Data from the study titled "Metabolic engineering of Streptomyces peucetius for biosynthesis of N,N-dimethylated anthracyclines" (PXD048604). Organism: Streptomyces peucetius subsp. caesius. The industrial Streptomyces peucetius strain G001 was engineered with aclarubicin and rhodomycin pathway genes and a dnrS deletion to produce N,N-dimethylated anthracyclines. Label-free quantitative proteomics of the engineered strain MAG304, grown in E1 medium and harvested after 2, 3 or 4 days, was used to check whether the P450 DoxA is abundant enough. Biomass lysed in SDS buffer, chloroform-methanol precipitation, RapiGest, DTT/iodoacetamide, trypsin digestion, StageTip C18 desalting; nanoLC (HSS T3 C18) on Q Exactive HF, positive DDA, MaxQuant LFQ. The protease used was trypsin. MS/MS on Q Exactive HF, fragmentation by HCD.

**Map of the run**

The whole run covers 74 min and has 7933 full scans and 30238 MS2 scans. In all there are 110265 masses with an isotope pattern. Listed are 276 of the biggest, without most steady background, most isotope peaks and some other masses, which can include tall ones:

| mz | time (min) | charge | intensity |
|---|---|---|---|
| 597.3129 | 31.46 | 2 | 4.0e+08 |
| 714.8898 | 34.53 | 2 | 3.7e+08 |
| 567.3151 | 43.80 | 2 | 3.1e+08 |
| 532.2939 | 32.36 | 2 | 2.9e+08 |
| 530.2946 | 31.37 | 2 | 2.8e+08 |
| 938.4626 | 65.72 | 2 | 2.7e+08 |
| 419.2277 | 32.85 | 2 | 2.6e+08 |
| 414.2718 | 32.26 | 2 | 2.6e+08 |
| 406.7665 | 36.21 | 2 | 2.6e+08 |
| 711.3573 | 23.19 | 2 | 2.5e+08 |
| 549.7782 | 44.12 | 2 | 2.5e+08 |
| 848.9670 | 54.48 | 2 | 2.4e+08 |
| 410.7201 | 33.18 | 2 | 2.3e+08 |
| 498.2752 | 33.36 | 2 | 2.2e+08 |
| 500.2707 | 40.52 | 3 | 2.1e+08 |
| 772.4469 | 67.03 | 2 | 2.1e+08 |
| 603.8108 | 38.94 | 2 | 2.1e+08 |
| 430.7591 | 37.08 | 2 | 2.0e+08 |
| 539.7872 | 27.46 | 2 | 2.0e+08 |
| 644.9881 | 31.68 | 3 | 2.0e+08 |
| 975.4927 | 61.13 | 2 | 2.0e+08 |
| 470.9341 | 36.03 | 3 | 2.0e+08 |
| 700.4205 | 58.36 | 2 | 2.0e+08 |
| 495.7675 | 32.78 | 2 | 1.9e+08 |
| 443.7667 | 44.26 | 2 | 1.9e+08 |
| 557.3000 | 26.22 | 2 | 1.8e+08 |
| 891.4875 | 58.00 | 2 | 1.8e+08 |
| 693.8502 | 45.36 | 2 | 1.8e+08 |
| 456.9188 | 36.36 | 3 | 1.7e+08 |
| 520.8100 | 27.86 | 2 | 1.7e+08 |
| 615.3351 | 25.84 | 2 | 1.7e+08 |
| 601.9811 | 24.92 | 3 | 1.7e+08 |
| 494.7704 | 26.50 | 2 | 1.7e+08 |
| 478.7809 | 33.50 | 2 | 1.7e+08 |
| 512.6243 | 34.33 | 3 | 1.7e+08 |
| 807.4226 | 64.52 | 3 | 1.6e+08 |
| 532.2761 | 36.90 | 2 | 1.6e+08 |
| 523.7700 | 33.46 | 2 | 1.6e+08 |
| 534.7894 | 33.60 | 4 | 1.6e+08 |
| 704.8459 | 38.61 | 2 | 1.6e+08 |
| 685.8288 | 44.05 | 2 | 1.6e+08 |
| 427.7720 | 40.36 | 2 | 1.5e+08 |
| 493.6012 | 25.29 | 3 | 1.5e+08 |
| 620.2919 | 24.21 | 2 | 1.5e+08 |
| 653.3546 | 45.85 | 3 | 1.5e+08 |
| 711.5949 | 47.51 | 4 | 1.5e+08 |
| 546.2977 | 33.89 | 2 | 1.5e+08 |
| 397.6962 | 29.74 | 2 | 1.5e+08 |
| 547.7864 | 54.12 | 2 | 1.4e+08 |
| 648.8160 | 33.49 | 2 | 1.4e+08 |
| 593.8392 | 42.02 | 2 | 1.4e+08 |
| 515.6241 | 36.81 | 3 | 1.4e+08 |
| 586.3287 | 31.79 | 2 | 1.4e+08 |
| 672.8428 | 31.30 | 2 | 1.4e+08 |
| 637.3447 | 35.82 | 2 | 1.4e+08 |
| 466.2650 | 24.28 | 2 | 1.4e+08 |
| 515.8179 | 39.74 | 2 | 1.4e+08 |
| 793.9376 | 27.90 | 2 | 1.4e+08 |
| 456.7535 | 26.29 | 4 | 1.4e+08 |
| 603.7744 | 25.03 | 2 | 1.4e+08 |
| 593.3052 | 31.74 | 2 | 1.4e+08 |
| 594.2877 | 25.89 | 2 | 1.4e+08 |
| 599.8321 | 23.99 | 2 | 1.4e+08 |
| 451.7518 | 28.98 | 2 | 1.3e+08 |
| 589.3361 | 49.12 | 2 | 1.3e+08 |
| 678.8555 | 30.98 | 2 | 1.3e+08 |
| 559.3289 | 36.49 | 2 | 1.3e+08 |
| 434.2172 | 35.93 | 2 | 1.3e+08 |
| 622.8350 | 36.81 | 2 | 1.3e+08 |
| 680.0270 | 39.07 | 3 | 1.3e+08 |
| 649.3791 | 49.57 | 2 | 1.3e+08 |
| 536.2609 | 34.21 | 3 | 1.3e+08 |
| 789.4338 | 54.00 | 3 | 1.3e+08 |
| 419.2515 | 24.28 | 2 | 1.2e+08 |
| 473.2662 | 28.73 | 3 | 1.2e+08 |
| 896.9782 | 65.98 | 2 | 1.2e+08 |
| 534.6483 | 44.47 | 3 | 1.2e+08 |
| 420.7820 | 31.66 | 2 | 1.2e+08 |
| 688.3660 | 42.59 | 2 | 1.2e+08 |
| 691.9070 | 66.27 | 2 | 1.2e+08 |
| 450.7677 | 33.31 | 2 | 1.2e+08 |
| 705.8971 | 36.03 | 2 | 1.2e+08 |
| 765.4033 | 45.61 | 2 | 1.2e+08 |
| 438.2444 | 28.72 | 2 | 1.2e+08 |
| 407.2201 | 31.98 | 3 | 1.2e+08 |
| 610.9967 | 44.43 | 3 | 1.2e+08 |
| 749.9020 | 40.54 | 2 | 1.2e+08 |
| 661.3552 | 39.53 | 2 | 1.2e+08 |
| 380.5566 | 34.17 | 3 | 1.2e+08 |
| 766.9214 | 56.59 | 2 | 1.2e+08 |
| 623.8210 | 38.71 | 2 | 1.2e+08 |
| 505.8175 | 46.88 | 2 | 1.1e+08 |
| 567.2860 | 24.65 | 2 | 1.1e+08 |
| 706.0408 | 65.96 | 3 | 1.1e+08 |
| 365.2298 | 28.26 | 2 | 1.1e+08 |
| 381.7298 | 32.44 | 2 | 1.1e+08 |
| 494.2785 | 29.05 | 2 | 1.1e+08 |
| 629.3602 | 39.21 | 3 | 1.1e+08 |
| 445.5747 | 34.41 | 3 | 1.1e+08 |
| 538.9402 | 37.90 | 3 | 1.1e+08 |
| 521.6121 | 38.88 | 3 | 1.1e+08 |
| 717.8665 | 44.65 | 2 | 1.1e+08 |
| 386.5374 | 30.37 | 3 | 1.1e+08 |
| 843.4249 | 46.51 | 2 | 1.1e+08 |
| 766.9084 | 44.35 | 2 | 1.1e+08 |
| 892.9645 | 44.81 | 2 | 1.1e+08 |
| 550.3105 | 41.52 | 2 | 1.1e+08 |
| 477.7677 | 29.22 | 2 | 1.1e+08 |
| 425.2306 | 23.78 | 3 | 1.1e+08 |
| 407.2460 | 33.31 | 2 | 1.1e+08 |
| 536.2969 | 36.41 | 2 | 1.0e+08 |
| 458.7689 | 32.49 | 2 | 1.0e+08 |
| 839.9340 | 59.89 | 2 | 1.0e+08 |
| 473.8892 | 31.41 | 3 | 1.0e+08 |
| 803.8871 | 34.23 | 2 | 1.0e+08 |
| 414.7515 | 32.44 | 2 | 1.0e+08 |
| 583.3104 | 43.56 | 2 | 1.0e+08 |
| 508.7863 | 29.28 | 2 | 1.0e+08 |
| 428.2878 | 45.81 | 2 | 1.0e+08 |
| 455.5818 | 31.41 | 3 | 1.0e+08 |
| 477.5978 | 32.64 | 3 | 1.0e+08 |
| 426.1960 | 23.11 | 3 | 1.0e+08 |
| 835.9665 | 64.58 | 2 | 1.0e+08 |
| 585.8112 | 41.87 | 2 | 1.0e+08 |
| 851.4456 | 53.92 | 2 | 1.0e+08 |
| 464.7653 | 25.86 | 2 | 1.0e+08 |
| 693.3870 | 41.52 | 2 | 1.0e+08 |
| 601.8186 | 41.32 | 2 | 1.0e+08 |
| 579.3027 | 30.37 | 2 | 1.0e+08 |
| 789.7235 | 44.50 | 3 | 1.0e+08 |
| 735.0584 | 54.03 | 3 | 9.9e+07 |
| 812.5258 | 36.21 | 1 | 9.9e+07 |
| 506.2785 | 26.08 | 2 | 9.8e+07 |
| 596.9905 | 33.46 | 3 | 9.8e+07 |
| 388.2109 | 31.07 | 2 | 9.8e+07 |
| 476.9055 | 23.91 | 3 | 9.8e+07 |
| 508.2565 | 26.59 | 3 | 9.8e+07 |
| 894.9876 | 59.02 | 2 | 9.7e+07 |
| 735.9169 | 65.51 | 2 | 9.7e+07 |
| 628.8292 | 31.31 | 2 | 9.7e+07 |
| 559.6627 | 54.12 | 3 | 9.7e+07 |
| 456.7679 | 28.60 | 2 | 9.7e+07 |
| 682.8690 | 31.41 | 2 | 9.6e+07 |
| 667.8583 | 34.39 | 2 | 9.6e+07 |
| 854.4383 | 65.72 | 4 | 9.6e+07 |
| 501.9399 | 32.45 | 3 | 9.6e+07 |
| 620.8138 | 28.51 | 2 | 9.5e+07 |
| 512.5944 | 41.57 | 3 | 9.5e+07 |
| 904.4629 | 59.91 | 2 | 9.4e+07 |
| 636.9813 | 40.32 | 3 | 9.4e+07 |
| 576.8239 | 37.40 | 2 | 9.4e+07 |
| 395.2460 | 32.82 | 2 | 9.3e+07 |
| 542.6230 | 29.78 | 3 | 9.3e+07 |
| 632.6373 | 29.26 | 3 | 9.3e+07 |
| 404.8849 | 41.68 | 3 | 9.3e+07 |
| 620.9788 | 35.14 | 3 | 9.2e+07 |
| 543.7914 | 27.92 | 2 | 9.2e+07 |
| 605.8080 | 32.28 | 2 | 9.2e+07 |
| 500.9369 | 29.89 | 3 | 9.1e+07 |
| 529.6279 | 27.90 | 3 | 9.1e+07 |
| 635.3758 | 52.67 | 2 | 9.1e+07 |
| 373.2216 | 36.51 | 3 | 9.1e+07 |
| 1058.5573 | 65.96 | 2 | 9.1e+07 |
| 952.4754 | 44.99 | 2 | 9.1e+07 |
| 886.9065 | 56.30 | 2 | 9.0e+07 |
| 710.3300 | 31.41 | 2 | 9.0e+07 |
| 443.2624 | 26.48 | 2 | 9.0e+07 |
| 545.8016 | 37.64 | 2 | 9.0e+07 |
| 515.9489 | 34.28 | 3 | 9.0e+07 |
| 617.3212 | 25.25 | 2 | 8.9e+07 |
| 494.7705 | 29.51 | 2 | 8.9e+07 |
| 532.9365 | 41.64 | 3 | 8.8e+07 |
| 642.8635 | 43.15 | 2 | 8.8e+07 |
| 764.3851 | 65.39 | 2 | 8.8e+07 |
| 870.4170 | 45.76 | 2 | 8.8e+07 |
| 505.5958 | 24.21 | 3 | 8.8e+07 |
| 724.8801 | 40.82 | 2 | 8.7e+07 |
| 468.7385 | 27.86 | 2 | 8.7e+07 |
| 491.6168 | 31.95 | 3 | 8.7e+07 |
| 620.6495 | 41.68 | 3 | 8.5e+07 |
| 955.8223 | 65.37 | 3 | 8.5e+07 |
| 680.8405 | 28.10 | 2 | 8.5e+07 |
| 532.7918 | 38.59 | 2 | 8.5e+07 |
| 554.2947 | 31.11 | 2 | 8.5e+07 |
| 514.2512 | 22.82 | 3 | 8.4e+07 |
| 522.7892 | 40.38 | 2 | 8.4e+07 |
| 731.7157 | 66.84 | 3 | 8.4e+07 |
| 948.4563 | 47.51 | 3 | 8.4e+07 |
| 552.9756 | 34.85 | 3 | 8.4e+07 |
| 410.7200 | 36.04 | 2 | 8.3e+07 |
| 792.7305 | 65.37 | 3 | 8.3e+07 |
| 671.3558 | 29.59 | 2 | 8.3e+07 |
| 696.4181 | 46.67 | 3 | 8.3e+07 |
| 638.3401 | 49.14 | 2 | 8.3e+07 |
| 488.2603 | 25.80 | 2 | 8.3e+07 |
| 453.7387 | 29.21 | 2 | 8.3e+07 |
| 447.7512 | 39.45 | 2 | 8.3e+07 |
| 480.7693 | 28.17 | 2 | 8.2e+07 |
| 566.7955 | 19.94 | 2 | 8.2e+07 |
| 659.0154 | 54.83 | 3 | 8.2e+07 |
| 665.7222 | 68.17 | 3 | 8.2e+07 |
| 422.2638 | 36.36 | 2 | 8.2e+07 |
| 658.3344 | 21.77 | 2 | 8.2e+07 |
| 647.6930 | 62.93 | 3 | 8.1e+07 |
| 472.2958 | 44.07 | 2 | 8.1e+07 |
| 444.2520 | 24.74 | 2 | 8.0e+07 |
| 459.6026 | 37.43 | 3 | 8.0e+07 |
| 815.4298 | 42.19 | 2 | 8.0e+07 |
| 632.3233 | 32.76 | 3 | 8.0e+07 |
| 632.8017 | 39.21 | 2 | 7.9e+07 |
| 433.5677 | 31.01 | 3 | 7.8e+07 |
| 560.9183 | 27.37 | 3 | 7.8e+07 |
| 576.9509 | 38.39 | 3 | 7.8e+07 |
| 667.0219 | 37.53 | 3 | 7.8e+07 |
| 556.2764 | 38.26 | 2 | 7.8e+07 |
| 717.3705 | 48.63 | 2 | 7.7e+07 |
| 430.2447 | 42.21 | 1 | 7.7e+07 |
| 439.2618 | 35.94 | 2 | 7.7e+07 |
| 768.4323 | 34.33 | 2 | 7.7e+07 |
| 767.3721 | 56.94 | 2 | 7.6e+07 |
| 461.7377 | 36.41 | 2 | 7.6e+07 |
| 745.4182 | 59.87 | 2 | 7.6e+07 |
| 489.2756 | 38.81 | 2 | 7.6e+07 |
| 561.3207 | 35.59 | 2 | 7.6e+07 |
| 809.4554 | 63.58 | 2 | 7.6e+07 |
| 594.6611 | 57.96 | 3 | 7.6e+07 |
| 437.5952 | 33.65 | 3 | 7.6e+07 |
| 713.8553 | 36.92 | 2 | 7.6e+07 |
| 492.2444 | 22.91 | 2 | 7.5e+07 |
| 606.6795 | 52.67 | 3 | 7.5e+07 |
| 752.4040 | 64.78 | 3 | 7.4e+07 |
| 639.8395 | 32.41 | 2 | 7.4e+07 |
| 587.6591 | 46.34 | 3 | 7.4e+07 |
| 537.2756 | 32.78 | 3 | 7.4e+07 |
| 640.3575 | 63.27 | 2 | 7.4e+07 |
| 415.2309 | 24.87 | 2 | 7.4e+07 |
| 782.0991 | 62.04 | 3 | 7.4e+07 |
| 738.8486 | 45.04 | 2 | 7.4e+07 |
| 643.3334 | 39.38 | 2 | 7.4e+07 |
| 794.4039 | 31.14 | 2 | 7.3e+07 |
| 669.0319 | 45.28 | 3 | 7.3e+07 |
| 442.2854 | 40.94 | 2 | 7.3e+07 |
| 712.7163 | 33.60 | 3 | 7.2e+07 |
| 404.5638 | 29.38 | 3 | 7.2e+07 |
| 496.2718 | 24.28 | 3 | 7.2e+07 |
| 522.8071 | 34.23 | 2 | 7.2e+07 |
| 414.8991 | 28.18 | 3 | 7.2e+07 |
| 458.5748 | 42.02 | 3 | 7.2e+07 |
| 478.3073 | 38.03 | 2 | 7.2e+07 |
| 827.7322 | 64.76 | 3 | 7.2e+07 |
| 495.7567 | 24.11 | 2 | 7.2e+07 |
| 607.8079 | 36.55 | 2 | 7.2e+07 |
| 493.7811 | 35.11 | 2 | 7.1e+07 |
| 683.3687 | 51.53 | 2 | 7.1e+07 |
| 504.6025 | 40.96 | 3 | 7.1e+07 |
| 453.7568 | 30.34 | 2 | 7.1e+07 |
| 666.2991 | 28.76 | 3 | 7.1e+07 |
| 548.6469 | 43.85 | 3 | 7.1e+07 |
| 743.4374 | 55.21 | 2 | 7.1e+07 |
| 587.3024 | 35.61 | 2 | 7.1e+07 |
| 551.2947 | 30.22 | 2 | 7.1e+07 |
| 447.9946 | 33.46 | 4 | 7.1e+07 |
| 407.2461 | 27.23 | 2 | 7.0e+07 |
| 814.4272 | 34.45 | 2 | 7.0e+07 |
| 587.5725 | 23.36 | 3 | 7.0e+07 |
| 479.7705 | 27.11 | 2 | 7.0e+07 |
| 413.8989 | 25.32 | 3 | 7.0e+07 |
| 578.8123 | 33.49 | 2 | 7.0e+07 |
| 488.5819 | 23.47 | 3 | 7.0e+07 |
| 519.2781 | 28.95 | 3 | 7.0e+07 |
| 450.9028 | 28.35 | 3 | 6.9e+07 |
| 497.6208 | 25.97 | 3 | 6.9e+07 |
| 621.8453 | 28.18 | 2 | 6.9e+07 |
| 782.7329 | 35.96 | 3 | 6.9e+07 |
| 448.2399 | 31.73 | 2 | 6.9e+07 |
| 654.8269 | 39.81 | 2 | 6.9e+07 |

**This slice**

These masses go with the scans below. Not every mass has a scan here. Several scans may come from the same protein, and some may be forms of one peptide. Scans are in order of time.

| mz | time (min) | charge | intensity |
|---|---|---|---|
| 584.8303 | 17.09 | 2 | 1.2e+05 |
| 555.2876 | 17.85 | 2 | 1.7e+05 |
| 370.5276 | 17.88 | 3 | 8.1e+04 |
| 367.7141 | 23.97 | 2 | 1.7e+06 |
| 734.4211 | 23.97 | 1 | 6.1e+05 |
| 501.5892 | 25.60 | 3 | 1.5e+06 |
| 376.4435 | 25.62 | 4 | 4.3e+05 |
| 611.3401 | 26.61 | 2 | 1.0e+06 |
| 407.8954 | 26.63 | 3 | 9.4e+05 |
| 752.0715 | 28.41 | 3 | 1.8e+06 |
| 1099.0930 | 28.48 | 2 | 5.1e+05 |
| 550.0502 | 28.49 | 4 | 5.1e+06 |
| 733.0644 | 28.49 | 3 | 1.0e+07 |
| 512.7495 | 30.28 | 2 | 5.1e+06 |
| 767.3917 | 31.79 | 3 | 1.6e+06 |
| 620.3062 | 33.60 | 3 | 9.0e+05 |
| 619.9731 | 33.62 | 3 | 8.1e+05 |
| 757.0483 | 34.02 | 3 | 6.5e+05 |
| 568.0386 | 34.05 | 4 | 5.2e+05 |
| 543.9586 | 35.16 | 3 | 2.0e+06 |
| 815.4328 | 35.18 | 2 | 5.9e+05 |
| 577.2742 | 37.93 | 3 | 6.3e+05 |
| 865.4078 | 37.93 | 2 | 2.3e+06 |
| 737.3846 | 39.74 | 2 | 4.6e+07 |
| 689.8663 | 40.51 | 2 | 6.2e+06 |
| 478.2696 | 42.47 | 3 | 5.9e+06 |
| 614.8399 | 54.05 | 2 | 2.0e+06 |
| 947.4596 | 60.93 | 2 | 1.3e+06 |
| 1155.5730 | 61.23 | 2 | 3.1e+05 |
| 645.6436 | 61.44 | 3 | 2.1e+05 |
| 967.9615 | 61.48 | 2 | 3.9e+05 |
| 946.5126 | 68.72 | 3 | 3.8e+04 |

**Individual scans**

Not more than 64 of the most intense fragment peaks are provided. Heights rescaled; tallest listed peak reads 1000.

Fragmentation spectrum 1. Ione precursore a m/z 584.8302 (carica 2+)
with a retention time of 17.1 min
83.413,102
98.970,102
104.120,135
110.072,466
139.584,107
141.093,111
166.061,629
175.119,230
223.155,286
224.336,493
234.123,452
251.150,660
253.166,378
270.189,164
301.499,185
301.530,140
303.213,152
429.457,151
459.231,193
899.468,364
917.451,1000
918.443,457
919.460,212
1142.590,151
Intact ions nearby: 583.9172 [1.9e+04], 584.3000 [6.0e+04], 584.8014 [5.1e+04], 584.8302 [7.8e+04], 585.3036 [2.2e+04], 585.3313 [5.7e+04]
Candidate peptides: no peptide assigned

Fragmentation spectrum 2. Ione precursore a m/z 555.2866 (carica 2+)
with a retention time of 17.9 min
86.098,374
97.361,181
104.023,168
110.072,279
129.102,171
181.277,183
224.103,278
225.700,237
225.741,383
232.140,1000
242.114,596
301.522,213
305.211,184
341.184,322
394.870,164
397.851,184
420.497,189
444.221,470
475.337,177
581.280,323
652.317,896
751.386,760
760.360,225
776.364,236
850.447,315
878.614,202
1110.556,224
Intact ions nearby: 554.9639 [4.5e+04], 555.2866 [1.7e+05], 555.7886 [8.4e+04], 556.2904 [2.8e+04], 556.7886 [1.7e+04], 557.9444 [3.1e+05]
Candidate peptides:
  GTTVVAHPDGR (confidence 90%)
Annotated peaks: [(232.140, "y2"), (652.317, "y6"), (751.386, "y7"), (242.114, "b3-18"), (444.221, "y4"), (581.280, "y5"), (341.184, "b4-18"), (850.447, "y8"), (110.072, "Imm-H")]

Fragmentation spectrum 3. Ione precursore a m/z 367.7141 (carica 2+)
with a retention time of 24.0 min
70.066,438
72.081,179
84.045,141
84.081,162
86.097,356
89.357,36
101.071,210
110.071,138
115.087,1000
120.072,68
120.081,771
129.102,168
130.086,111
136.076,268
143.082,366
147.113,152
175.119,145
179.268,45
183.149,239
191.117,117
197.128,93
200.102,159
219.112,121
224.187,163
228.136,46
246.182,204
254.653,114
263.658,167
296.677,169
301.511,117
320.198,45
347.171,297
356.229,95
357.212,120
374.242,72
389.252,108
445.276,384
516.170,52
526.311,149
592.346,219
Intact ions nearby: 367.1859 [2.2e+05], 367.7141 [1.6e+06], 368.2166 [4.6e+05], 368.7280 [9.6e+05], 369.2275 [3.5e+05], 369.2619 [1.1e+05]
Candidate peptides:
  AAFAQVK (confidence 99%)
Annotated peaks: [(115.087, "a2"), (120.081, "Imm-F"), (445.276, "y4"), (143.082, "b2"), (347.171, "internal-FAQ"), (592.346, "y5"), (101.071, "Imm-Q"), (246.182, "y2"), (72.081, "Imm-V"), (296.677, "y5^2"), (129.102, "y1-18"), (84.081, "Imm-K-17"), (200.102, "internal-AQ"), (147.113, "y1"), (84.045, "Imm-Q-17"), (219.112, "internal-AF"), (357.212, "y3-17"), (191.117, "internal-AF-28"), (130.086, "y1-17"), (356.229, "y3-18"), (374.242, "y3"), (228.136, "internal-QV")]

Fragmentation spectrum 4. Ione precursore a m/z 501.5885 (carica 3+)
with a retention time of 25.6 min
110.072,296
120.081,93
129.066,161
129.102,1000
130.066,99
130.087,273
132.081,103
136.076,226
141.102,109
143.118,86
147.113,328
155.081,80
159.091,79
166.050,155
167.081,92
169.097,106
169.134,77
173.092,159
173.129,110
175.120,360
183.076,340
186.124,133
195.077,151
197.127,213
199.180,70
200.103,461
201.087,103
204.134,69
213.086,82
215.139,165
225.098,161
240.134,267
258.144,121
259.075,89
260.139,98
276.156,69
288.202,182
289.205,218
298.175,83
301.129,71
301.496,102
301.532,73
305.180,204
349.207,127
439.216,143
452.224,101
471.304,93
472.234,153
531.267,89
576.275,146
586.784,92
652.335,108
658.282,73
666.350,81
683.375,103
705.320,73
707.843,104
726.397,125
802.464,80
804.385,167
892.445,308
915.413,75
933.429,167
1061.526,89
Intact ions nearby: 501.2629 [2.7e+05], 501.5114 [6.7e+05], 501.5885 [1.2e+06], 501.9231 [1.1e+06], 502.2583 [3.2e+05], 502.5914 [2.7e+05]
Candidate peptides:
  AQIEKEVEHYEK (confidence 99%)
Annotated peaks: [(129.102, "y1-18"), (200.103, "b2"), (183.076, "b2-17"), (147.113, "y1"), (110.072, "Imm-H"), (130.087, "y1-17"), (136.076, "Imm-Y"), (933.429, "y7"), (804.385, "y6"), (576.275, "y4"), (439.216, "y3"), (258.144, "y2-18"), (652.335, "y10^2"), (707.843, "y11-17^2"), (130.066, "y2-17^2"), (586.784, "y9-18^2"), (531.267, "y8^2"), (1061.526, "y8"), (915.413, "y7-18"), (705.320, "y5"), (276.156, "y2")]

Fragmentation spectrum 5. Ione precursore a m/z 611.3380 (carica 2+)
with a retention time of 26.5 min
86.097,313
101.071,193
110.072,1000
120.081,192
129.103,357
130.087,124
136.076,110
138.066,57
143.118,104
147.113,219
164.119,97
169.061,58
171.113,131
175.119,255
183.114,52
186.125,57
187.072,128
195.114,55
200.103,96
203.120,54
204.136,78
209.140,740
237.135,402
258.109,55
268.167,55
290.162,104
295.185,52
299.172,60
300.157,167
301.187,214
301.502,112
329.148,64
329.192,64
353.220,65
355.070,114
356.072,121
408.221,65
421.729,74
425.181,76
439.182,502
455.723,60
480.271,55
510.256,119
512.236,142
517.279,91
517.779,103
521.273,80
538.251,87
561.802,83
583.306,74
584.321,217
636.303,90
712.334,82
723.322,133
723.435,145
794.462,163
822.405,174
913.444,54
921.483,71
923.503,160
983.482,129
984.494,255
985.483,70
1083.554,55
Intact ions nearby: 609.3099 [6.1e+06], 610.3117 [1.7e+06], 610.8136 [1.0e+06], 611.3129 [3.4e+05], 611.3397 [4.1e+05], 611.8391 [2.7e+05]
Candidate peptides:
  VAQEALHNALR (confidence 98%)
Annotated peaks: [(110.072, "Imm-H"), (86.097, "Imm-L/I"), (175.119, "y1"), (101.071, "Imm-Q"), (794.462, "y7"), (923.503, "y8"), (723.435, "y6"), (171.113, "b2"), (143.118, "a2"), (517.779, "y9-17^2"), (517.279, "y9-18^2"), (561.802, "y10^2"), (329.148, "internal-AQE"), (299.172, "b3")]

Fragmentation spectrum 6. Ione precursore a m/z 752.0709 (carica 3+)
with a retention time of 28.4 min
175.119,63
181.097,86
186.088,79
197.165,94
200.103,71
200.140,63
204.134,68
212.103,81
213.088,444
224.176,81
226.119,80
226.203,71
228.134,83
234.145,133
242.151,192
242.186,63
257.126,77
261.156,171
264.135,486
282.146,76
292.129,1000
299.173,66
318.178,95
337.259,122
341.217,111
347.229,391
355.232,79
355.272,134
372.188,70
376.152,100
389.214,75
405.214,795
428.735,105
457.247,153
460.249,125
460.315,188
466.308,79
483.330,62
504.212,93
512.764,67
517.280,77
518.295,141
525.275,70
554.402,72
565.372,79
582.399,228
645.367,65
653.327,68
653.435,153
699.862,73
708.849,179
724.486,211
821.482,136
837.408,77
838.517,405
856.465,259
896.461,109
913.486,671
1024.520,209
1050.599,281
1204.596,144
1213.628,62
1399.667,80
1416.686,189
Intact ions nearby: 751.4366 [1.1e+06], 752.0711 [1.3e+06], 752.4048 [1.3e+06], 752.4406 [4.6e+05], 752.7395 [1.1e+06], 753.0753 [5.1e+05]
Candidate peptides:
  KLIQVAANPDYQGPNK(+57.02)AQNK (confidence 75%)
Annotated peaks: [(292.129, "internal-YQ"), (913.486, "y8"), (264.135, "internal-YQ-28"), (213.088, "internal-PD"), (838.517, "b8"), (1050.599, "b10"), (856.465, "y7"), (582.399, "b5"), (1024.520, "y9-17"), (242.151, "internal-IQ"), (1416.686, "y12"), (708.849, "y12^2"), (261.156, "y2"), (653.435, "b6"), (457.247, "y8^2"), (1204.596, "y10"), (821.482, "b8-17"), (355.272, "b3"), (460.249, "y4"), (337.259, "b3-18"), (341.217, "internal-IQV"), (896.461, "y8-17"), (428.735, "y7^2"), (376.152, "internal-PDY"), (504.212, "internal-PDYQ"), (228.134, "internal-QV"), (224.176, "b2-18"), (212.103, "internal-NP"), (1399.667, "y12-17"), (466.308, "b4-17"), (186.088, "internal-AN"), (565.372, "b5-17"), (355.232, "internal-LIQ"), (257.126, "internal-AAN"), (389.214, "y3"), (554.402, "a5"), (200.103, "internal-AQ"), (372.188, "y3-17"), (512.764, "y9-17^2"), (299.173, "internal-QVA"), (645.367, "y5"), (242.186, "b2"), (200.140, "internal-QV-28"), (483.330, "b4")]

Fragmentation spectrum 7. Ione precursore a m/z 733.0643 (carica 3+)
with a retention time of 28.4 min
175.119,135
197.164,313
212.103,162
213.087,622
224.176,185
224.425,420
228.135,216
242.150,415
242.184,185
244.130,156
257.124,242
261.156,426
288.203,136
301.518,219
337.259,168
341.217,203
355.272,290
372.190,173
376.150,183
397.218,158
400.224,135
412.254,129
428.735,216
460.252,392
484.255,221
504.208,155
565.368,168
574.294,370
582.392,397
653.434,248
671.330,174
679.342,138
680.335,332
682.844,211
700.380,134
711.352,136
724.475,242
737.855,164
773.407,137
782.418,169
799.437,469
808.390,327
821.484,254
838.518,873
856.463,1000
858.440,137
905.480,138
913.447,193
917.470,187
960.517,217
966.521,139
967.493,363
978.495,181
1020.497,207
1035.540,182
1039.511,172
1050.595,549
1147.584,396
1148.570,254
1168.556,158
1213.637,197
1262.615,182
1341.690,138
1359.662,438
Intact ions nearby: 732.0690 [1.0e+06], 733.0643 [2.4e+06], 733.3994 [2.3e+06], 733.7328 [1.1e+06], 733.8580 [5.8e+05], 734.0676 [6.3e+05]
Candidate peptides:
  KLIQVAANPDYQGPNKAQNK (confidence 99%)
Annotated peaks: [(856.463, "y8"), (838.518, "b8"), (213.087, "internal-PD"), (1050.595, "b10"), (799.437, "y7"), (1359.662, "y12"), (261.156, "y2"), (242.150, "internal-IQ"), (582.392, "b5"), (1147.584, "y10"), (460.252, "y4"), (574.294, "y10^2"), (967.493, "y9-17"), (680.335, "y12^2"), (808.390, "y15^2"), (355.272, "b3"), (821.484, "b8-17"), (653.434, "b6"), (724.475, "b7"), (257.124, "internal-AAN"), (484.255, "y9-17^2"), (960.517, "b18-17^2"), (228.135, "internal-QV"), (428.735, "y8^2"), (341.217, "internal-IQV"), (1213.637, "b11"), (913.447, "y17-17^2"), (242.184, "b2"), (224.176, "b2-18"), (376.150, "internal-PDY"), (1262.615, "y11"), (978.495, "y18^2"), (671.330, "y12-18^2"), (372.190, "y3-17"), (782.418, "y7-17"), (565.368, "b5-17"), (337.259, "b3-18"), (212.103, "internal-NP"), (397.218, "internal-GPNK"), (244.130, "y2-17"), (504.208, "internal-PDYQ"), (1341.690, "b12"), (400.224, "y7^2"), (412.254, "internal-IQVA")]

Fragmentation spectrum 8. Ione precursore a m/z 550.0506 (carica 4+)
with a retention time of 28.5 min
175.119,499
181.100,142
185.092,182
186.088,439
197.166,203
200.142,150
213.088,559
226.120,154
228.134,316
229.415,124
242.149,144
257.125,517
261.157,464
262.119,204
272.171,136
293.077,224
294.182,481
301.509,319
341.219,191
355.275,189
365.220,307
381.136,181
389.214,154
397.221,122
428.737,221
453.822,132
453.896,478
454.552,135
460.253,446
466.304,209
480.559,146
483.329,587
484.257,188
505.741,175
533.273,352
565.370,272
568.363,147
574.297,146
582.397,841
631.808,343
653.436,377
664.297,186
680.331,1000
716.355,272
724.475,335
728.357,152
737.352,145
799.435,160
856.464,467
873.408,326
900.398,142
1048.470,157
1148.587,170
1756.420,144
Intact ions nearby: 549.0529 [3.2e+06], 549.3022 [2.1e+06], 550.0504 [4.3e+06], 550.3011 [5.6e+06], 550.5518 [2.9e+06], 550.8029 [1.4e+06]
Same neutral mass as scan 7, in a different charge state and at about the same time. The peaks in common include scan 7's b7, y2, y4, y7, y8, y8^2, y10^2 and y12^2.
Candidate peptides:
  KLIQVAANPDYQGPNKAQNK (confidence 99%)
Annotated peaks: [(680.331, "y12^2"), (582.397, "b5"), (483.329, "b4"), (213.088, "internal-PD"), (257.125, "internal-AAN"), (453.896, "y12^3"), (856.464, "y8"), (261.157, "y2"), (460.253, "y4"), (186.088, "internal-AN"), (653.436, "b6"), (631.808, "y11^2"), (724.475, "b7"), (228.134, "internal-QV"), (565.370, "b5-17"), (428.737, "y8^2"), (466.304, "b4-17"), (341.219, "internal-IQV"), (355.275, "b3"), (484.257, "y9-17^2"), (185.092, "internal-PD-28"), (799.435, "y7"), (389.214, "y3"), (728.357, "y13-18^2"), (574.297, "y10^2"), (737.352, "y13^2"), (242.149, "internal-IQ"), (397.221, "internal-GPNK")]

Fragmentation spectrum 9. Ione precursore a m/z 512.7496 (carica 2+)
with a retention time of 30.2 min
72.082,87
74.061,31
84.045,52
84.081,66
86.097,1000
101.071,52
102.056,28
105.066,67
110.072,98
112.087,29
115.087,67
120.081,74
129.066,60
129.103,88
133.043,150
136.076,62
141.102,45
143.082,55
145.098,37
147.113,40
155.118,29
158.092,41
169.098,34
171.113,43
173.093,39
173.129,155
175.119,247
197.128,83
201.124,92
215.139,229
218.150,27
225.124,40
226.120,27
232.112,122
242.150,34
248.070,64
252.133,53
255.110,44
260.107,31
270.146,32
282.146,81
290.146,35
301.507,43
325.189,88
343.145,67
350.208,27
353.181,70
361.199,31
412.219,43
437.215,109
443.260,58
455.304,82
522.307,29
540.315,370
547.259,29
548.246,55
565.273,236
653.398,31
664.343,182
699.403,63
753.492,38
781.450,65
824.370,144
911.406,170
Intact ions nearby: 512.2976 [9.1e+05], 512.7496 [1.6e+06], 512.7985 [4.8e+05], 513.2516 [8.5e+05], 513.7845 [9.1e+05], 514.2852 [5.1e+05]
Candidate peptides:
  ISC(+57.02)VQFDR (confidence 99%)
Annotated peaks: [(86.097, "Imm-L/I"), (175.119, "y1"), (565.273, "y4"), (664.343, "y5"), (911.406, "y7"), (173.129, "a2"), (133.043, "Imm-C(cam)"), (824.370, "y6"), (232.112, "internal-C(+57.02)V-28"), (437.215, "y3"), (201.124, "b2"), (72.082, "Imm-V"), (120.081, "Imm-F"), (343.145, "b3-18"), (248.070, "internal-SC(+57.02)"), (548.246, "y4-17"), (84.045, "Imm-Q-17"), (101.071, "Imm-Q"), (158.092, "y1-17"), (290.146, "y2"), (260.107, "internal-C(+57.02)V"), (547.259, "y4-18"), (112.087, "Imm-R-17")]

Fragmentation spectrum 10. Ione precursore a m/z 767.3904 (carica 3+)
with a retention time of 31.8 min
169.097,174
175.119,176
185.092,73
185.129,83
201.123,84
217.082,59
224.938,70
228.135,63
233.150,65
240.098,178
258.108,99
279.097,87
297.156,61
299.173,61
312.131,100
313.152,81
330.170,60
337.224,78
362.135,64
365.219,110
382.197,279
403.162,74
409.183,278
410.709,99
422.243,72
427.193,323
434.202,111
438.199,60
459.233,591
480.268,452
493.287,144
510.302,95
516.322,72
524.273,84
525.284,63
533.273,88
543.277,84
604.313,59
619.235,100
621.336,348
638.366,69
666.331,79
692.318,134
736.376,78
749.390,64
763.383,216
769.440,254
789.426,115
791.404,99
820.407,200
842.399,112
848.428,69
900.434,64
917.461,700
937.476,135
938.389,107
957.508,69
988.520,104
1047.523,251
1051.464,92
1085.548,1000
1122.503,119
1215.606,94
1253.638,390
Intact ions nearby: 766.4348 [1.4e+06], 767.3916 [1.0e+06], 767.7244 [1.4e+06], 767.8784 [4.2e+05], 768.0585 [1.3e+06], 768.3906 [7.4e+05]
Candidate peptides:
  GGPSGAPGPLGAQPAPAPGPGEPHAR (confidence 90%)
Annotated peaks: [(1085.548, "y11"), (917.461, "y9"), (459.233, "y9^2"), (480.268, "y4"), (1253.638, "y13"), (427.193, "b6"), (382.197, "y7^2"), (409.183, "b6-18"), (1047.523, "b13"), (763.383, "y7"), (820.407, "y8"), (175.119, "y1"), (169.097, "internal-AP"), (365.219, "internal-PGPL"), (791.404, "b10"), (410.709, "y8^2"), (1215.606, "b15"), (543.277, "y11^2"), (313.152, "internal-PSGA"), (666.331, "y6"), (185.092, "internal-PS"), (422.243, "internal-PGPLG"), (848.428, "b11"), (900.434, "y9-17"), (297.156, "internal-AQP"), (438.199, "internal-PGPGE")]

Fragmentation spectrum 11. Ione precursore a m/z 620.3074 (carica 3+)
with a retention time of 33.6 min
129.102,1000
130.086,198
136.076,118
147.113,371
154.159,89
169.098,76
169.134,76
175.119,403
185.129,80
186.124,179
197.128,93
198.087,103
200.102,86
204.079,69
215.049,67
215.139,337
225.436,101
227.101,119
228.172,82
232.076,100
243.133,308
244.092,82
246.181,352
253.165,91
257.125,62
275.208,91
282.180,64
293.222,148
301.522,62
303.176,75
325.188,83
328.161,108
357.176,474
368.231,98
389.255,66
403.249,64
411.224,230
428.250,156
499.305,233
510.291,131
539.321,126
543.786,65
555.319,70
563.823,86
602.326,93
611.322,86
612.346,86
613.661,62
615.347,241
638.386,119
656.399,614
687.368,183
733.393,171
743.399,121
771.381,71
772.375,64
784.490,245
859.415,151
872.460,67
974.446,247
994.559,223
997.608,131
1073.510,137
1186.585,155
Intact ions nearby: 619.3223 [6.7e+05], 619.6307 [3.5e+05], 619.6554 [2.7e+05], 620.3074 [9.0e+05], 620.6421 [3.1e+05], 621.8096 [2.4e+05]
Candidate peptides:
  AC(+57.02)GAQALLVDGDGPEEKK selected as M+1 (confidence 90%)
Annotated peaks: [(129.102, "y1-18"), (147.113, "y1"), (974.446, "y9"), (130.086, "y1-17"), (687.368, "y6"), (1186.585, "y11"), (859.415, "y8"), (1073.510, "y10"), (232.076, "b2"), (275.208, "y2"), (204.079, "a2")]

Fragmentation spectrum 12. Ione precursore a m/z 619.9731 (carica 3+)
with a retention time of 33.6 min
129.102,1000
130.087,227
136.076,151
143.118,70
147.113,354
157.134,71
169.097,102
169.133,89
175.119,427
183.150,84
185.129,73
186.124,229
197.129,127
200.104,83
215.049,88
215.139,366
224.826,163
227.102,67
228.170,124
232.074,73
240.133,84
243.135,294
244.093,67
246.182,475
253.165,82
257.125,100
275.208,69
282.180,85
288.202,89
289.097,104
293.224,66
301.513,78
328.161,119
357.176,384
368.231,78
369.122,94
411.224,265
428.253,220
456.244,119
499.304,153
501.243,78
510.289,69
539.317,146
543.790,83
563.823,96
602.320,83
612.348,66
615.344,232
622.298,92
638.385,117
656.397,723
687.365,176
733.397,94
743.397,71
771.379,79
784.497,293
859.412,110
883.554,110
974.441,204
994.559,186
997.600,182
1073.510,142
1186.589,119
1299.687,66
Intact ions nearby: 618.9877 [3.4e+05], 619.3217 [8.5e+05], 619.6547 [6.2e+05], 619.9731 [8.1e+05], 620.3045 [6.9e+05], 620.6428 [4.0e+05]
Candidate peptides:
  AC(+57.02)GAQALLVDGDGPEEKK (confidence 99%)
Annotated peaks: [(129.102, "y1-18"), (147.113, "y1"), (130.087, "y1-17"), (974.441, "y9"), (687.365, "y6"), (1073.510, "y10"), (1186.589, "y11"), (859.412, "y8"), (289.097, "b3"), (232.074, "b2"), (275.208, "y2"), (1299.687, "y12")]

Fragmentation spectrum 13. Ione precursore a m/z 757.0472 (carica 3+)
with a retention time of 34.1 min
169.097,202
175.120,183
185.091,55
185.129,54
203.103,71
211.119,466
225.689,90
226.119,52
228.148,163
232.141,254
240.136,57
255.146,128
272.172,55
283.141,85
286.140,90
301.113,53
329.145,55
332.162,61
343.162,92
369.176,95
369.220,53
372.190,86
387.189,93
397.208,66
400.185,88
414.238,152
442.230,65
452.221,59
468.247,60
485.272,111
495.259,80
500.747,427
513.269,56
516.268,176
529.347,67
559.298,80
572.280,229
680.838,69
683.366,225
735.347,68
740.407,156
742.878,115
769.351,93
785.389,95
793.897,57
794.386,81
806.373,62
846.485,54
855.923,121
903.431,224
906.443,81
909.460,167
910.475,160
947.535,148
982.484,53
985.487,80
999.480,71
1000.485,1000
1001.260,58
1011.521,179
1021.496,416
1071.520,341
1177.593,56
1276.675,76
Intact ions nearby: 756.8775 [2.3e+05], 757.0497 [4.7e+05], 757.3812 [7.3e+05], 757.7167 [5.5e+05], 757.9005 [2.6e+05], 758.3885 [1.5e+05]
Candidate peptides:
  ARPAYPEYQQRPEPGAWPR (confidence 90%)
Annotated peaks: [(211.119, "b2-17"), (1021.496, "y17^2"), (683.366, "y6"), (175.120, "y1"), (909.460, "y8"), (228.148, "b2"), (255.146, "y2-17"), (855.923, "y14^2"), (742.878, "y12^2"), (785.389, "b7"), (794.386, "y7-18"), (906.443, "b16^2"), (559.298, "b5"), (999.480, "b17^2"), (680.838, "b11^2"), (332.162, "internal-PAY"), (793.897, "b13^2"), (272.172, "y2"), (226.119, "internal-PGA")]

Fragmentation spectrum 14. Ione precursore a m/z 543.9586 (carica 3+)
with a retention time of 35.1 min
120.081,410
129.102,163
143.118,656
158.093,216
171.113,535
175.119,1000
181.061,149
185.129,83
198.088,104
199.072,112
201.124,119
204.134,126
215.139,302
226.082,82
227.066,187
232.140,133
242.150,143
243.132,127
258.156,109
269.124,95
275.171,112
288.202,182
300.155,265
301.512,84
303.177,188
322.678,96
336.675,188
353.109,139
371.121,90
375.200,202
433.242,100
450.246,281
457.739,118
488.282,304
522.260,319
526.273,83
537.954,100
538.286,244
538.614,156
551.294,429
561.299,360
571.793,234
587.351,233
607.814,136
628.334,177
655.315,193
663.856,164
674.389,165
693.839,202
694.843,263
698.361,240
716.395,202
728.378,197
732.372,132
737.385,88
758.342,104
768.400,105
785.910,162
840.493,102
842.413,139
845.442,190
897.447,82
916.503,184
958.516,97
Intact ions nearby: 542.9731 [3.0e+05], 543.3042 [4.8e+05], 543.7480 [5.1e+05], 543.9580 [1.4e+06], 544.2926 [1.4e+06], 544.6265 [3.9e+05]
Candidate peptides:
  RTREELEEVLAER (confidence 99%)
Annotated peaks: [(175.119, "y1"), (522.260, "b8^2"), (488.282, "y4"), (538.286, "p-17^3"), (571.793, "b9^2"), (587.351, "y5"), (158.093, "y1-17"), (716.395, "y6"), (375.200, "y3"), (728.378, "b12^2"), (655.315, "b5-17"), (845.442, "y7"), (336.675, "b5^2"), (628.334, "b10^2"), (663.856, "b11^2"), (457.739, "b7^2"), (258.156, "b2"), (768.400, "b6-17"), (537.954, "p-18^3"), (958.516, "y8"), (737.385, "y12^2"), (526.273, "b4-17"), (897.447, "b7-17")]

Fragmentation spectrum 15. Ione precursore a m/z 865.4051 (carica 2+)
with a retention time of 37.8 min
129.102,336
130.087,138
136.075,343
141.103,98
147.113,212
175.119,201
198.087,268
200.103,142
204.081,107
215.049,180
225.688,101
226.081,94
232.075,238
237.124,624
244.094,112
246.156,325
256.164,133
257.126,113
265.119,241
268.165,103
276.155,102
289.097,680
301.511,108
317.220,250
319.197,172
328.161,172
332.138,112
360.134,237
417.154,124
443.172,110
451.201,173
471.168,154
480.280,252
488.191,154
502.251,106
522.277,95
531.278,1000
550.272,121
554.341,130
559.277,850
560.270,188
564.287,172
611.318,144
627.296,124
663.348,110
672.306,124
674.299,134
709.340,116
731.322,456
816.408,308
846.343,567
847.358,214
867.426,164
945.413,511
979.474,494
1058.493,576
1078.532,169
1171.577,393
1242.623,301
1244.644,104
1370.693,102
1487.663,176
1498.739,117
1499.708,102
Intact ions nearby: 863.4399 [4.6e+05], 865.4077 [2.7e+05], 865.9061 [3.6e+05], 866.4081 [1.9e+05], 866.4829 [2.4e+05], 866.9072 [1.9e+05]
Compared with scan 12, this peptide measures about 128.10 Da lighter. The peaks in common include that scan's b2, b3 and y1. Moved by the same mass: that scan's y6 to 559.277 (y5 here), y8 to 731.322 (y7 here), y9 to 846.343 (y8 here), y10 to 945.413 (y9 here), y11 to 1058.493 (y10 here).
Candidate peptides:
  AC(+57.02)GAQALLVDGDGPEEK (confidence 99%)
Annotated peaks: [(559.277, "y5"), (289.097, "b3"), (1058.493, "y10"), (846.343, "y8"), (945.413, "y9"), (731.322, "y7"), (1171.577, "y11"), (129.102, "y1-18"), (1242.623, "y12"), (232.075, "b2"), (360.134, "b4"), (147.113, "y1"), (328.161, "internal-GAQA"), (471.168, "b5-17"), (488.191, "b5"), (200.103, "internal-AQ"), (130.087, "y1-17"), (674.299, "y6"), (672.306, "b7"), (417.154, "internal-C(+57.02)GAQ"), (1498.739, "y15"), (257.126, "internal-GAQ"), (332.138, "a4"), (204.081, "a2"), (502.251, "y4"), (276.155, "y2"), (1370.693, "y13")]

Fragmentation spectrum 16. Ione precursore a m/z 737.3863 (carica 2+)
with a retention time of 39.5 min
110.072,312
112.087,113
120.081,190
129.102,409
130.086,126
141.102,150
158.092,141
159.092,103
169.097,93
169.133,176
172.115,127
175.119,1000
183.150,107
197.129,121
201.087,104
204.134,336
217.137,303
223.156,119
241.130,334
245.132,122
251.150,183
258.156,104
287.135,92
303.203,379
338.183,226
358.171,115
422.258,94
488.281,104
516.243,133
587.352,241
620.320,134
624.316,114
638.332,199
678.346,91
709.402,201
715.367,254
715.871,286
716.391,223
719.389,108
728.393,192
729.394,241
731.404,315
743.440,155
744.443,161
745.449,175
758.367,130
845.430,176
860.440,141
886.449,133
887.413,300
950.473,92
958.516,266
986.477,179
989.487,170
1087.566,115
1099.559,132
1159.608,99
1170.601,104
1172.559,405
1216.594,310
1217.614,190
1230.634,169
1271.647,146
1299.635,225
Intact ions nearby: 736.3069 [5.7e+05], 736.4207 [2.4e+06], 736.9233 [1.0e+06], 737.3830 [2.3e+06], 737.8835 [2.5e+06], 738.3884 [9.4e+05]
Compared with scan 14, this peptide measures about 156.10 Da lighter. Shared peaks include scan 14's y1, y4, y5, y6, y7 and y8.
Candidate peptides:
  TREELEEVLAER (confidence 99%)
Annotated peaks: [(175.119, "y1"), (241.130, "b2-17"), (1216.594, "y10"), (887.413, "b7"), (958.516, "y8"), (587.352, "y5"), (1299.635, "b11"), (716.391, "y6"), (986.477, "b8"), (845.430, "y7"), (1271.647, "a11"), (158.092, "y1-17"), (516.243, "b4"), (1099.559, "b9"), (758.367, "b6"), (1087.566, "y9"), (358.171, "y3-17"), (112.087, "Imm-R-17"), (258.156, "b2"), (488.281, "y4"), (1170.601, "b10"), (287.135, "y2-17"), (678.346, "y11-17^2")]

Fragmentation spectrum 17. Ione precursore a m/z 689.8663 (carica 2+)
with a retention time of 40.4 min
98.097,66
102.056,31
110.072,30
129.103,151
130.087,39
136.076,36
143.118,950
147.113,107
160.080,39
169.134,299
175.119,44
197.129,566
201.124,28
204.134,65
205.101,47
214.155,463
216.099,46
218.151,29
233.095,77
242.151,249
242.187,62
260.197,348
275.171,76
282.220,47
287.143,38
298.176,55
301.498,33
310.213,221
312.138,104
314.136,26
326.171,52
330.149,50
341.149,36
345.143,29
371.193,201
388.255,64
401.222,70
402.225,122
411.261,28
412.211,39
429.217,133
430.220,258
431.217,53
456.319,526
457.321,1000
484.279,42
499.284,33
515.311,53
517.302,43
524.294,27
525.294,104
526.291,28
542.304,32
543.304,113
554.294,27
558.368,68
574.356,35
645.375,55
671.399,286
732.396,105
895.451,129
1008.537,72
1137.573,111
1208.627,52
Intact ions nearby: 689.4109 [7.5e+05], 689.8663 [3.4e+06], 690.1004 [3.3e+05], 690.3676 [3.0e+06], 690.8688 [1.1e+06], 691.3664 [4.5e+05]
Candidate peptides:
  (+57.02)-LAELYSQELAGK (confidence 90%)
Annotated peaks: [(143.118, "a1"), (214.155, "a2"), (242.151, "b2"), (371.193, "b3"), (129.103, "y1-18"), (895.451, "y8"), (1137.573, "y10"), (147.113, "y1"), (732.396, "y7"), (275.171, "y3"), (1008.537, "y9"), (204.134, "y2"), (388.255, "y4"), (1208.627, "y11"), (517.302, "y5"), (484.279, "b4"), (130.087, "y1-17"), (136.076, "Imm-Y"), (499.284, "y5-18"), (102.056, "Imm-E"), (345.143, "internal-SQE")]

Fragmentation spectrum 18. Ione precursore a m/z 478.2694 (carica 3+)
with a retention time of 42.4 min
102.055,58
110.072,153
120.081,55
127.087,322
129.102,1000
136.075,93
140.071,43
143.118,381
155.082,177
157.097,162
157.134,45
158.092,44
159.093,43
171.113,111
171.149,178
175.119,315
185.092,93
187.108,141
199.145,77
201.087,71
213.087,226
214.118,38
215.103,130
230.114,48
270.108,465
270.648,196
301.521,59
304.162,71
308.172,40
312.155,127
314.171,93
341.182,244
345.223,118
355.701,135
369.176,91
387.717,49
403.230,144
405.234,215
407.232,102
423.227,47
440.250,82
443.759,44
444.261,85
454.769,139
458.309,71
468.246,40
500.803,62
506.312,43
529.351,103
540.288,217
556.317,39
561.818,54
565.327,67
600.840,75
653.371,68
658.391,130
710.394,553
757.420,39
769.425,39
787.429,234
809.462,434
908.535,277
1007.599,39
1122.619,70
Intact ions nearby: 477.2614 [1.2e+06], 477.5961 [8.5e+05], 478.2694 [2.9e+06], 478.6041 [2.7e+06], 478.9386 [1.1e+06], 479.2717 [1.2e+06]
Candidate peptides:
  GVGPDVVVGLHVER (confidence 99%)
Annotated peaks: [(129.102, "a2"), (710.394, "y6"), (270.108, "internal-GPD"), (809.462, "y7"), (143.118, "internal-GL-28"), (127.087, "internal-GP-28"), (175.119, "y1"), (908.535, "y8"), (213.087, "internal-PD"), (540.288, "y4"), (405.234, "y7^2"), (270.648, "y4^2"), (171.149, "internal-VV-28"), (155.082, "internal-GP"), (157.097, "b2"), (110.072, "Imm-H"), (403.230, "y3"), (187.108, "internal-DV-28"), (454.769, "y8^2"), (355.701, "y6^2"), (215.103, "internal-DV"), (312.155, "internal-PDV"), (171.113, "internal-GL"), (407.232, "y11^3"), (314.171, "internal-DVV"), (185.092, "internal-PD-28"), (369.176, "internal-VGPD"), (199.145, "internal-VV"), (304.162, "y2"), (1122.619, "y10"), (653.371, "y5"), (565.327, "b12^2"), (102.055, "Imm-E"), (561.818, "y10^2"), (158.092, "y1-17"), (308.172, "internal-GLH"), (1007.599, "y9"), (556.317, "b12-18^2"), (214.118, "b3")]

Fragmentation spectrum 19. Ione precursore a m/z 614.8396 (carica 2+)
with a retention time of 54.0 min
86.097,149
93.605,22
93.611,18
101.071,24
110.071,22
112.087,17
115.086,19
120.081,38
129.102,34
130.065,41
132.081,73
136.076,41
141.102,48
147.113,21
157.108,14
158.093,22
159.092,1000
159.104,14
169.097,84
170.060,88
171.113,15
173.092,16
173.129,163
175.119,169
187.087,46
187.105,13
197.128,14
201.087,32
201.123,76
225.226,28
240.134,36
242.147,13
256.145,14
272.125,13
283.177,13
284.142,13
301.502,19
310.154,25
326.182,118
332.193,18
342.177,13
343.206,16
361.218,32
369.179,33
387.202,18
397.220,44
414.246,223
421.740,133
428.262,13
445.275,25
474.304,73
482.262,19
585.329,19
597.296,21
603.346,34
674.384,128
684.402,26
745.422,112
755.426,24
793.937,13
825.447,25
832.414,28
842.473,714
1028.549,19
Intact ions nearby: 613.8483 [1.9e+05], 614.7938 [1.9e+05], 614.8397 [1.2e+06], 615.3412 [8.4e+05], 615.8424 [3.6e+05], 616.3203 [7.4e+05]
Candidate peptides:
  SLWPAAELSVR (confidence 99%)
Annotated peaks: [(159.092, "Imm-W"), (842.473, "y8"), (175.119, "y1"), (173.129, "a2"), (86.097, "Imm-L/I"), (421.740, "y8^2"), (674.384, "y6"), (745.422, "y7"), (169.097, "internal-PA"), (201.123, "b2"), (474.304, "y4"), (141.102, "internal-PA-28"), (240.134, "internal-PAA"), (603.346, "y5"), (369.179, "internal-PAAE"), (201.087, "internal-AE"), (361.218, "y3"), (825.447, "y8-17"), (158.093, "y1-17"), (1028.549, "y9"), (482.262, "internal-PAAEL"), (387.202, "b3"), (112.087, "Imm-R-17"), (173.092, "internal-AE-28"), (343.206, "y3-18"), (157.108, "y1-18"), (256.145, "internal-WP-28"), (272.125, "internal-AAE"), (284.142, "internal-WP")]

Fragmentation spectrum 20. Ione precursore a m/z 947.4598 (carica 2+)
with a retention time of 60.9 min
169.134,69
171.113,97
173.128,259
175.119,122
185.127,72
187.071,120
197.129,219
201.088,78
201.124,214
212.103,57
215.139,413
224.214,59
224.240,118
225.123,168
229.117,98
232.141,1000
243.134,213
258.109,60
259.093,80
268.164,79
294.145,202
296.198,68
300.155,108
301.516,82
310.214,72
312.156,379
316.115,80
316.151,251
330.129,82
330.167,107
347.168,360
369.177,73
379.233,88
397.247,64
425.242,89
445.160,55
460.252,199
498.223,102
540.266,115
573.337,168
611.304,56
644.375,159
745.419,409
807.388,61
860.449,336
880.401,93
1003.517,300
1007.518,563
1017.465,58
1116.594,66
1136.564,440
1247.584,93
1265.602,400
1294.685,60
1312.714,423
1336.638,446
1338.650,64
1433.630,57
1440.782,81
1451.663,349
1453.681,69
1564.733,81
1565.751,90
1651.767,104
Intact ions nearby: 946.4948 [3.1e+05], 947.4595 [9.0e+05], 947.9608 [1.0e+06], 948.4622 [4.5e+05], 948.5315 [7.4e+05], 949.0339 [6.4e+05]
Candidate peptides:
  ELSLDAEEFDTALIDGR (confidence 99%)
Annotated peaks: [(232.141, "y2"), (1007.518, "y9"), (1336.638, "y12"), (1136.564, "y10"), (215.139, "a2"), (745.419, "y7"), (1265.602, "y11"), (312.156, "b3-18"), (347.168, "y3"), (1451.663, "y13"), (860.449, "y8"), (173.128, "internal-LS-28"), (316.151, "internal-SLD"), (201.124, "internal-LS"), (243.134, "b2"), (460.252, "y4"), (573.337, "y5"), (225.123, "b2-18"), (644.375, "y6"), (175.119, "y1"), (187.071, "internal-DA"), (540.266, "b5-18"), (300.155, "internal-LDA"), (330.167, "b3"), (1651.767, "y15"), (229.117, "internal-LD"), (1247.584, "y11-18"), (425.242, "b4-18"), (330.129, "internal-AEE"), (316.115, "internal-DAE"), (259.093, "internal-EE"), (201.088, "internal-AE"), (185.127, "internal-AL"), (611.304, "b6-18"), (445.160, "internal-DAEE")]

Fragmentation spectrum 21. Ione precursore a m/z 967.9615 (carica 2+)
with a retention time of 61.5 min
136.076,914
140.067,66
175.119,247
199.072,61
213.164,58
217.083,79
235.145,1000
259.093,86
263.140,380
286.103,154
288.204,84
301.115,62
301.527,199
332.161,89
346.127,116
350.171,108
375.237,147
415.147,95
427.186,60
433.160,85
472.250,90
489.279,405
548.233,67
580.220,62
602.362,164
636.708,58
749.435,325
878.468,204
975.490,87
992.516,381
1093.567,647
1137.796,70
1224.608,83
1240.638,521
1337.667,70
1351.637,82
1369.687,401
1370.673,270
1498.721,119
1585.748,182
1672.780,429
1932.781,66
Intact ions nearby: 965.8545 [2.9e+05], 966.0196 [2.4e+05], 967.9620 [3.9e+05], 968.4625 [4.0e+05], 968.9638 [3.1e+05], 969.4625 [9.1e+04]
Candidate peptides:
  YVSSEEFTNEFINSIR (confidence 99%)
Annotated peaks: [(235.145, "a2"), (136.076, "Imm-Y"), (1093.567, "y9"), (1240.638, "y10"), (1672.780, "y14"), (489.279, "y4"), (1369.687, "y11"), (992.516, "y8"), (263.140, "b2"), (749.435, "y6"), (175.119, "y1"), (878.468, "y7"), (1585.748, "y13"), (602.362, "y5"), (375.237, "y3"), (1498.721, "y12"), (346.127, "internal-SEE"), (350.171, "b3"), (472.250, "y4-17"), (332.161, "b3-18"), (975.490, "y8-17"), (259.093, "internal-EE"), (433.160, "internal-SSEE"), (288.204, "y2"), (217.083, "internal-SE"), (548.233, "b5-18"), (199.072, "internal-SE-18")]

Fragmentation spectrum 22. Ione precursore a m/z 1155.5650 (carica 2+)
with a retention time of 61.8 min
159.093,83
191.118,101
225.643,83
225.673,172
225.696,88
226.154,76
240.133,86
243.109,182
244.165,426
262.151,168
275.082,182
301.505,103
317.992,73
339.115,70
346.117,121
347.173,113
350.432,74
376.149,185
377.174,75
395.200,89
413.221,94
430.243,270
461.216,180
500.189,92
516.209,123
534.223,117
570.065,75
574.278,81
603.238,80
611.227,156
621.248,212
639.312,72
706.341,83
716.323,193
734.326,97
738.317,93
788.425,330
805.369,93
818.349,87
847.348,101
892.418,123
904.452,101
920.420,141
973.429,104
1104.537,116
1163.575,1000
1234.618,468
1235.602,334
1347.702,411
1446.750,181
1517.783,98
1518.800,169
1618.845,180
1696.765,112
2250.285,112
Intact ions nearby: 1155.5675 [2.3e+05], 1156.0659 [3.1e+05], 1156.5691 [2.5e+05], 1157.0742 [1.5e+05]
Candidate peptides:
  AFQNC(+57.02)ATAVLAPYDGTSLWPK (confidence 99%)
Annotated peaks: [(1163.575, "y10"), (1234.618, "y11"), (244.165, "y2"), (1347.702, "y12"), (788.425, "y7"), (430.243, "y3"), (621.248, "b5"), (376.149, "internal-PYD"), (243.109, "internal-QN"), (275.082, "internal-NC(+57.02)"), (1446.750, "y13"), (461.216, "b4"), (1618.845, "y15"), (346.117, "internal-NC(+57.02)A"), (534.223, "internal-PYDGT"), (347.173, "b3"), (847.348, "b8-17"), (191.118, "a2"), (1517.783, "y14"), (413.221, "y3-17"), (159.093, "Imm-W"), (603.238, "b5-18"), (226.154, "y2-18")]

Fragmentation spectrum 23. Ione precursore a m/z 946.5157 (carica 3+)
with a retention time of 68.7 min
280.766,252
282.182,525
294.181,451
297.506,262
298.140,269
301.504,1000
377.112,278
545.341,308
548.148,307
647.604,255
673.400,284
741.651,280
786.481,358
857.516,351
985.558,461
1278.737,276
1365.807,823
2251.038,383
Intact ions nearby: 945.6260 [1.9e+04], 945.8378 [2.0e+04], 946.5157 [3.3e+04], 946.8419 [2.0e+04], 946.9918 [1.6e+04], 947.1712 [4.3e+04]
Candidate peptides:
  LPAEENELVC(+57.02)TDVPALVQAIQSLAVR selected as M+2 (confidence 55%)
Annotated peaks: [(1365.807, "y13"), (282.182, "b3"), (786.481, "y7"), (857.516, "y8"), (545.341, "y5"), (673.400, "y6"), (377.112, "internal-C(+57.02)TD"), (298.140, "internal-PAE")]

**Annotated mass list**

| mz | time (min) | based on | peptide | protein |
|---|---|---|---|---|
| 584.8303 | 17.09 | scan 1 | not assigned | - |
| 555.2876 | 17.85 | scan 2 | GTTVVAHPDGR | MBL fold metallo-hydrolase (A0ABY6I936) |
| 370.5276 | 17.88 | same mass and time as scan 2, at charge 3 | GTTVVAHPDGR | MBL fold metallo-hydrolase (A0ABY6I936) |
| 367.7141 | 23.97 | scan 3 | AAFAQVK | - |
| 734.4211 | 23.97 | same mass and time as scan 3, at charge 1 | AAFAQVK | - |
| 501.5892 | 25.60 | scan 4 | AQIEKEVEHYEK | - |
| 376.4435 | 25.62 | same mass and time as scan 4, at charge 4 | AQIEKEVEHYEK | - |
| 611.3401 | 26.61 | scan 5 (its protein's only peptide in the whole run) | VAQEALHNALR | Oxygen sensor histidine kinase NreB (A0ABY6I3Q5) (rests on one peptide) |
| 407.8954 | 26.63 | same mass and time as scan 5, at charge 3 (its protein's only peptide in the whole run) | VAQEALHNALR | Oxygen sensor histidine kinase NreB (A0ABY6I3Q5) (rests on one peptide) |
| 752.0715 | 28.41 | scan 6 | KLIQVAANPDYQGPNK(+57.02)AQNK (uncertain) | - |
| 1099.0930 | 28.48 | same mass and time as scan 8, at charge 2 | KLIQVAANPDYQGPNKAQNK | - |
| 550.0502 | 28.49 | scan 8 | KLIQVAANPDYQGPNKAQNK | - |
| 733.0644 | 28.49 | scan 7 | KLIQVAANPDYQGPNKAQNK | - |
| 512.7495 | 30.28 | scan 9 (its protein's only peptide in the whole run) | ISC(+57.02)VQFDR | Uncharacterized protein (A0ABY6I3D8) (rests on one peptide) |
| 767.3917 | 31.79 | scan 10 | GGPSGAPGPLGAQPAPAPGPGEPHAR | dnaA |
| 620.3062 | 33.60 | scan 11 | AC(+57.02)GAQALLVDGDGPEEKK selected as M+1 | rbpA |
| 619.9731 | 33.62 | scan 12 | AC(+57.02)GAQALLVDGDGPEEKK | rbpA |
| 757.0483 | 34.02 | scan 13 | ARPAYPEYQQRPEPGAWPR | dnaA |
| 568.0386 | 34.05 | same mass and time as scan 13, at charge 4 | ARPAYPEYQQRPEPGAWPR | dnaA |
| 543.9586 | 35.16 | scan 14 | RTREELEEVLAER | rbpA |
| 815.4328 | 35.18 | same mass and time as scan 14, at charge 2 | RTREELEEVLAER | rbpA |
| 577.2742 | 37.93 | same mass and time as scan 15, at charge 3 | AC(+57.02)GAQALLVDGDGPEEK | rbpA |
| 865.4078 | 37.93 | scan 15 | AC(+57.02)GAQALLVDGDGPEEK | rbpA |
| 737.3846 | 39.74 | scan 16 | TREELEEVLAER | rbpA |
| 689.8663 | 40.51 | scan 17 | (+57.02)-LAELYSQELAGK | - |
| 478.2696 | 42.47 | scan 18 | GVGPDVVVGLHVER | - |
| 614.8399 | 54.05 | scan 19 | SLWPAAELSVR | MBL fold metallo-hydrolase (A0ABY6I936) |
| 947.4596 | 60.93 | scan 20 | ELSLDAEEFDTALIDGR | - |
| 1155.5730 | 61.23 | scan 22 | AFQNC(+57.02)ATAVLAPYDGTSLWPK | - |
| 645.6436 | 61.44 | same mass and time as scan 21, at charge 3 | YVSSEEFTNEFINSIR | dnaA |
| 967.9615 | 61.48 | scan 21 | YVSSEEFTNEFINSIR | dnaA |
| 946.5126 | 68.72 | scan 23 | LPAEENELVC(+57.02)TDVPALVQAIQSLAVR selected as M+2 (uncertain) | - |

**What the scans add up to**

- Scans 2 and 19: 2 peptides of MBL fold metallo-hydrolase (OGH68_20045, A0ABY6I936). These scans cover residues 167-177 and 254-264 of its 279 residues.
- Scans 10, 13 and 21: 3 peptides of Chromosomal replication initiator protein DnaA (dnaA, A0ABY6I8I6). These scans cover residues 137-155, 214-239 and 308-323 of its 579 residues.
- Scans 11, 12, 14, 15 and 16: 4 peptides of RNA polymerase-binding protein RbpA (rbpA, A0ABY6I4U8). These scans cover residues 58-75 and 90-102 of its 124 residues.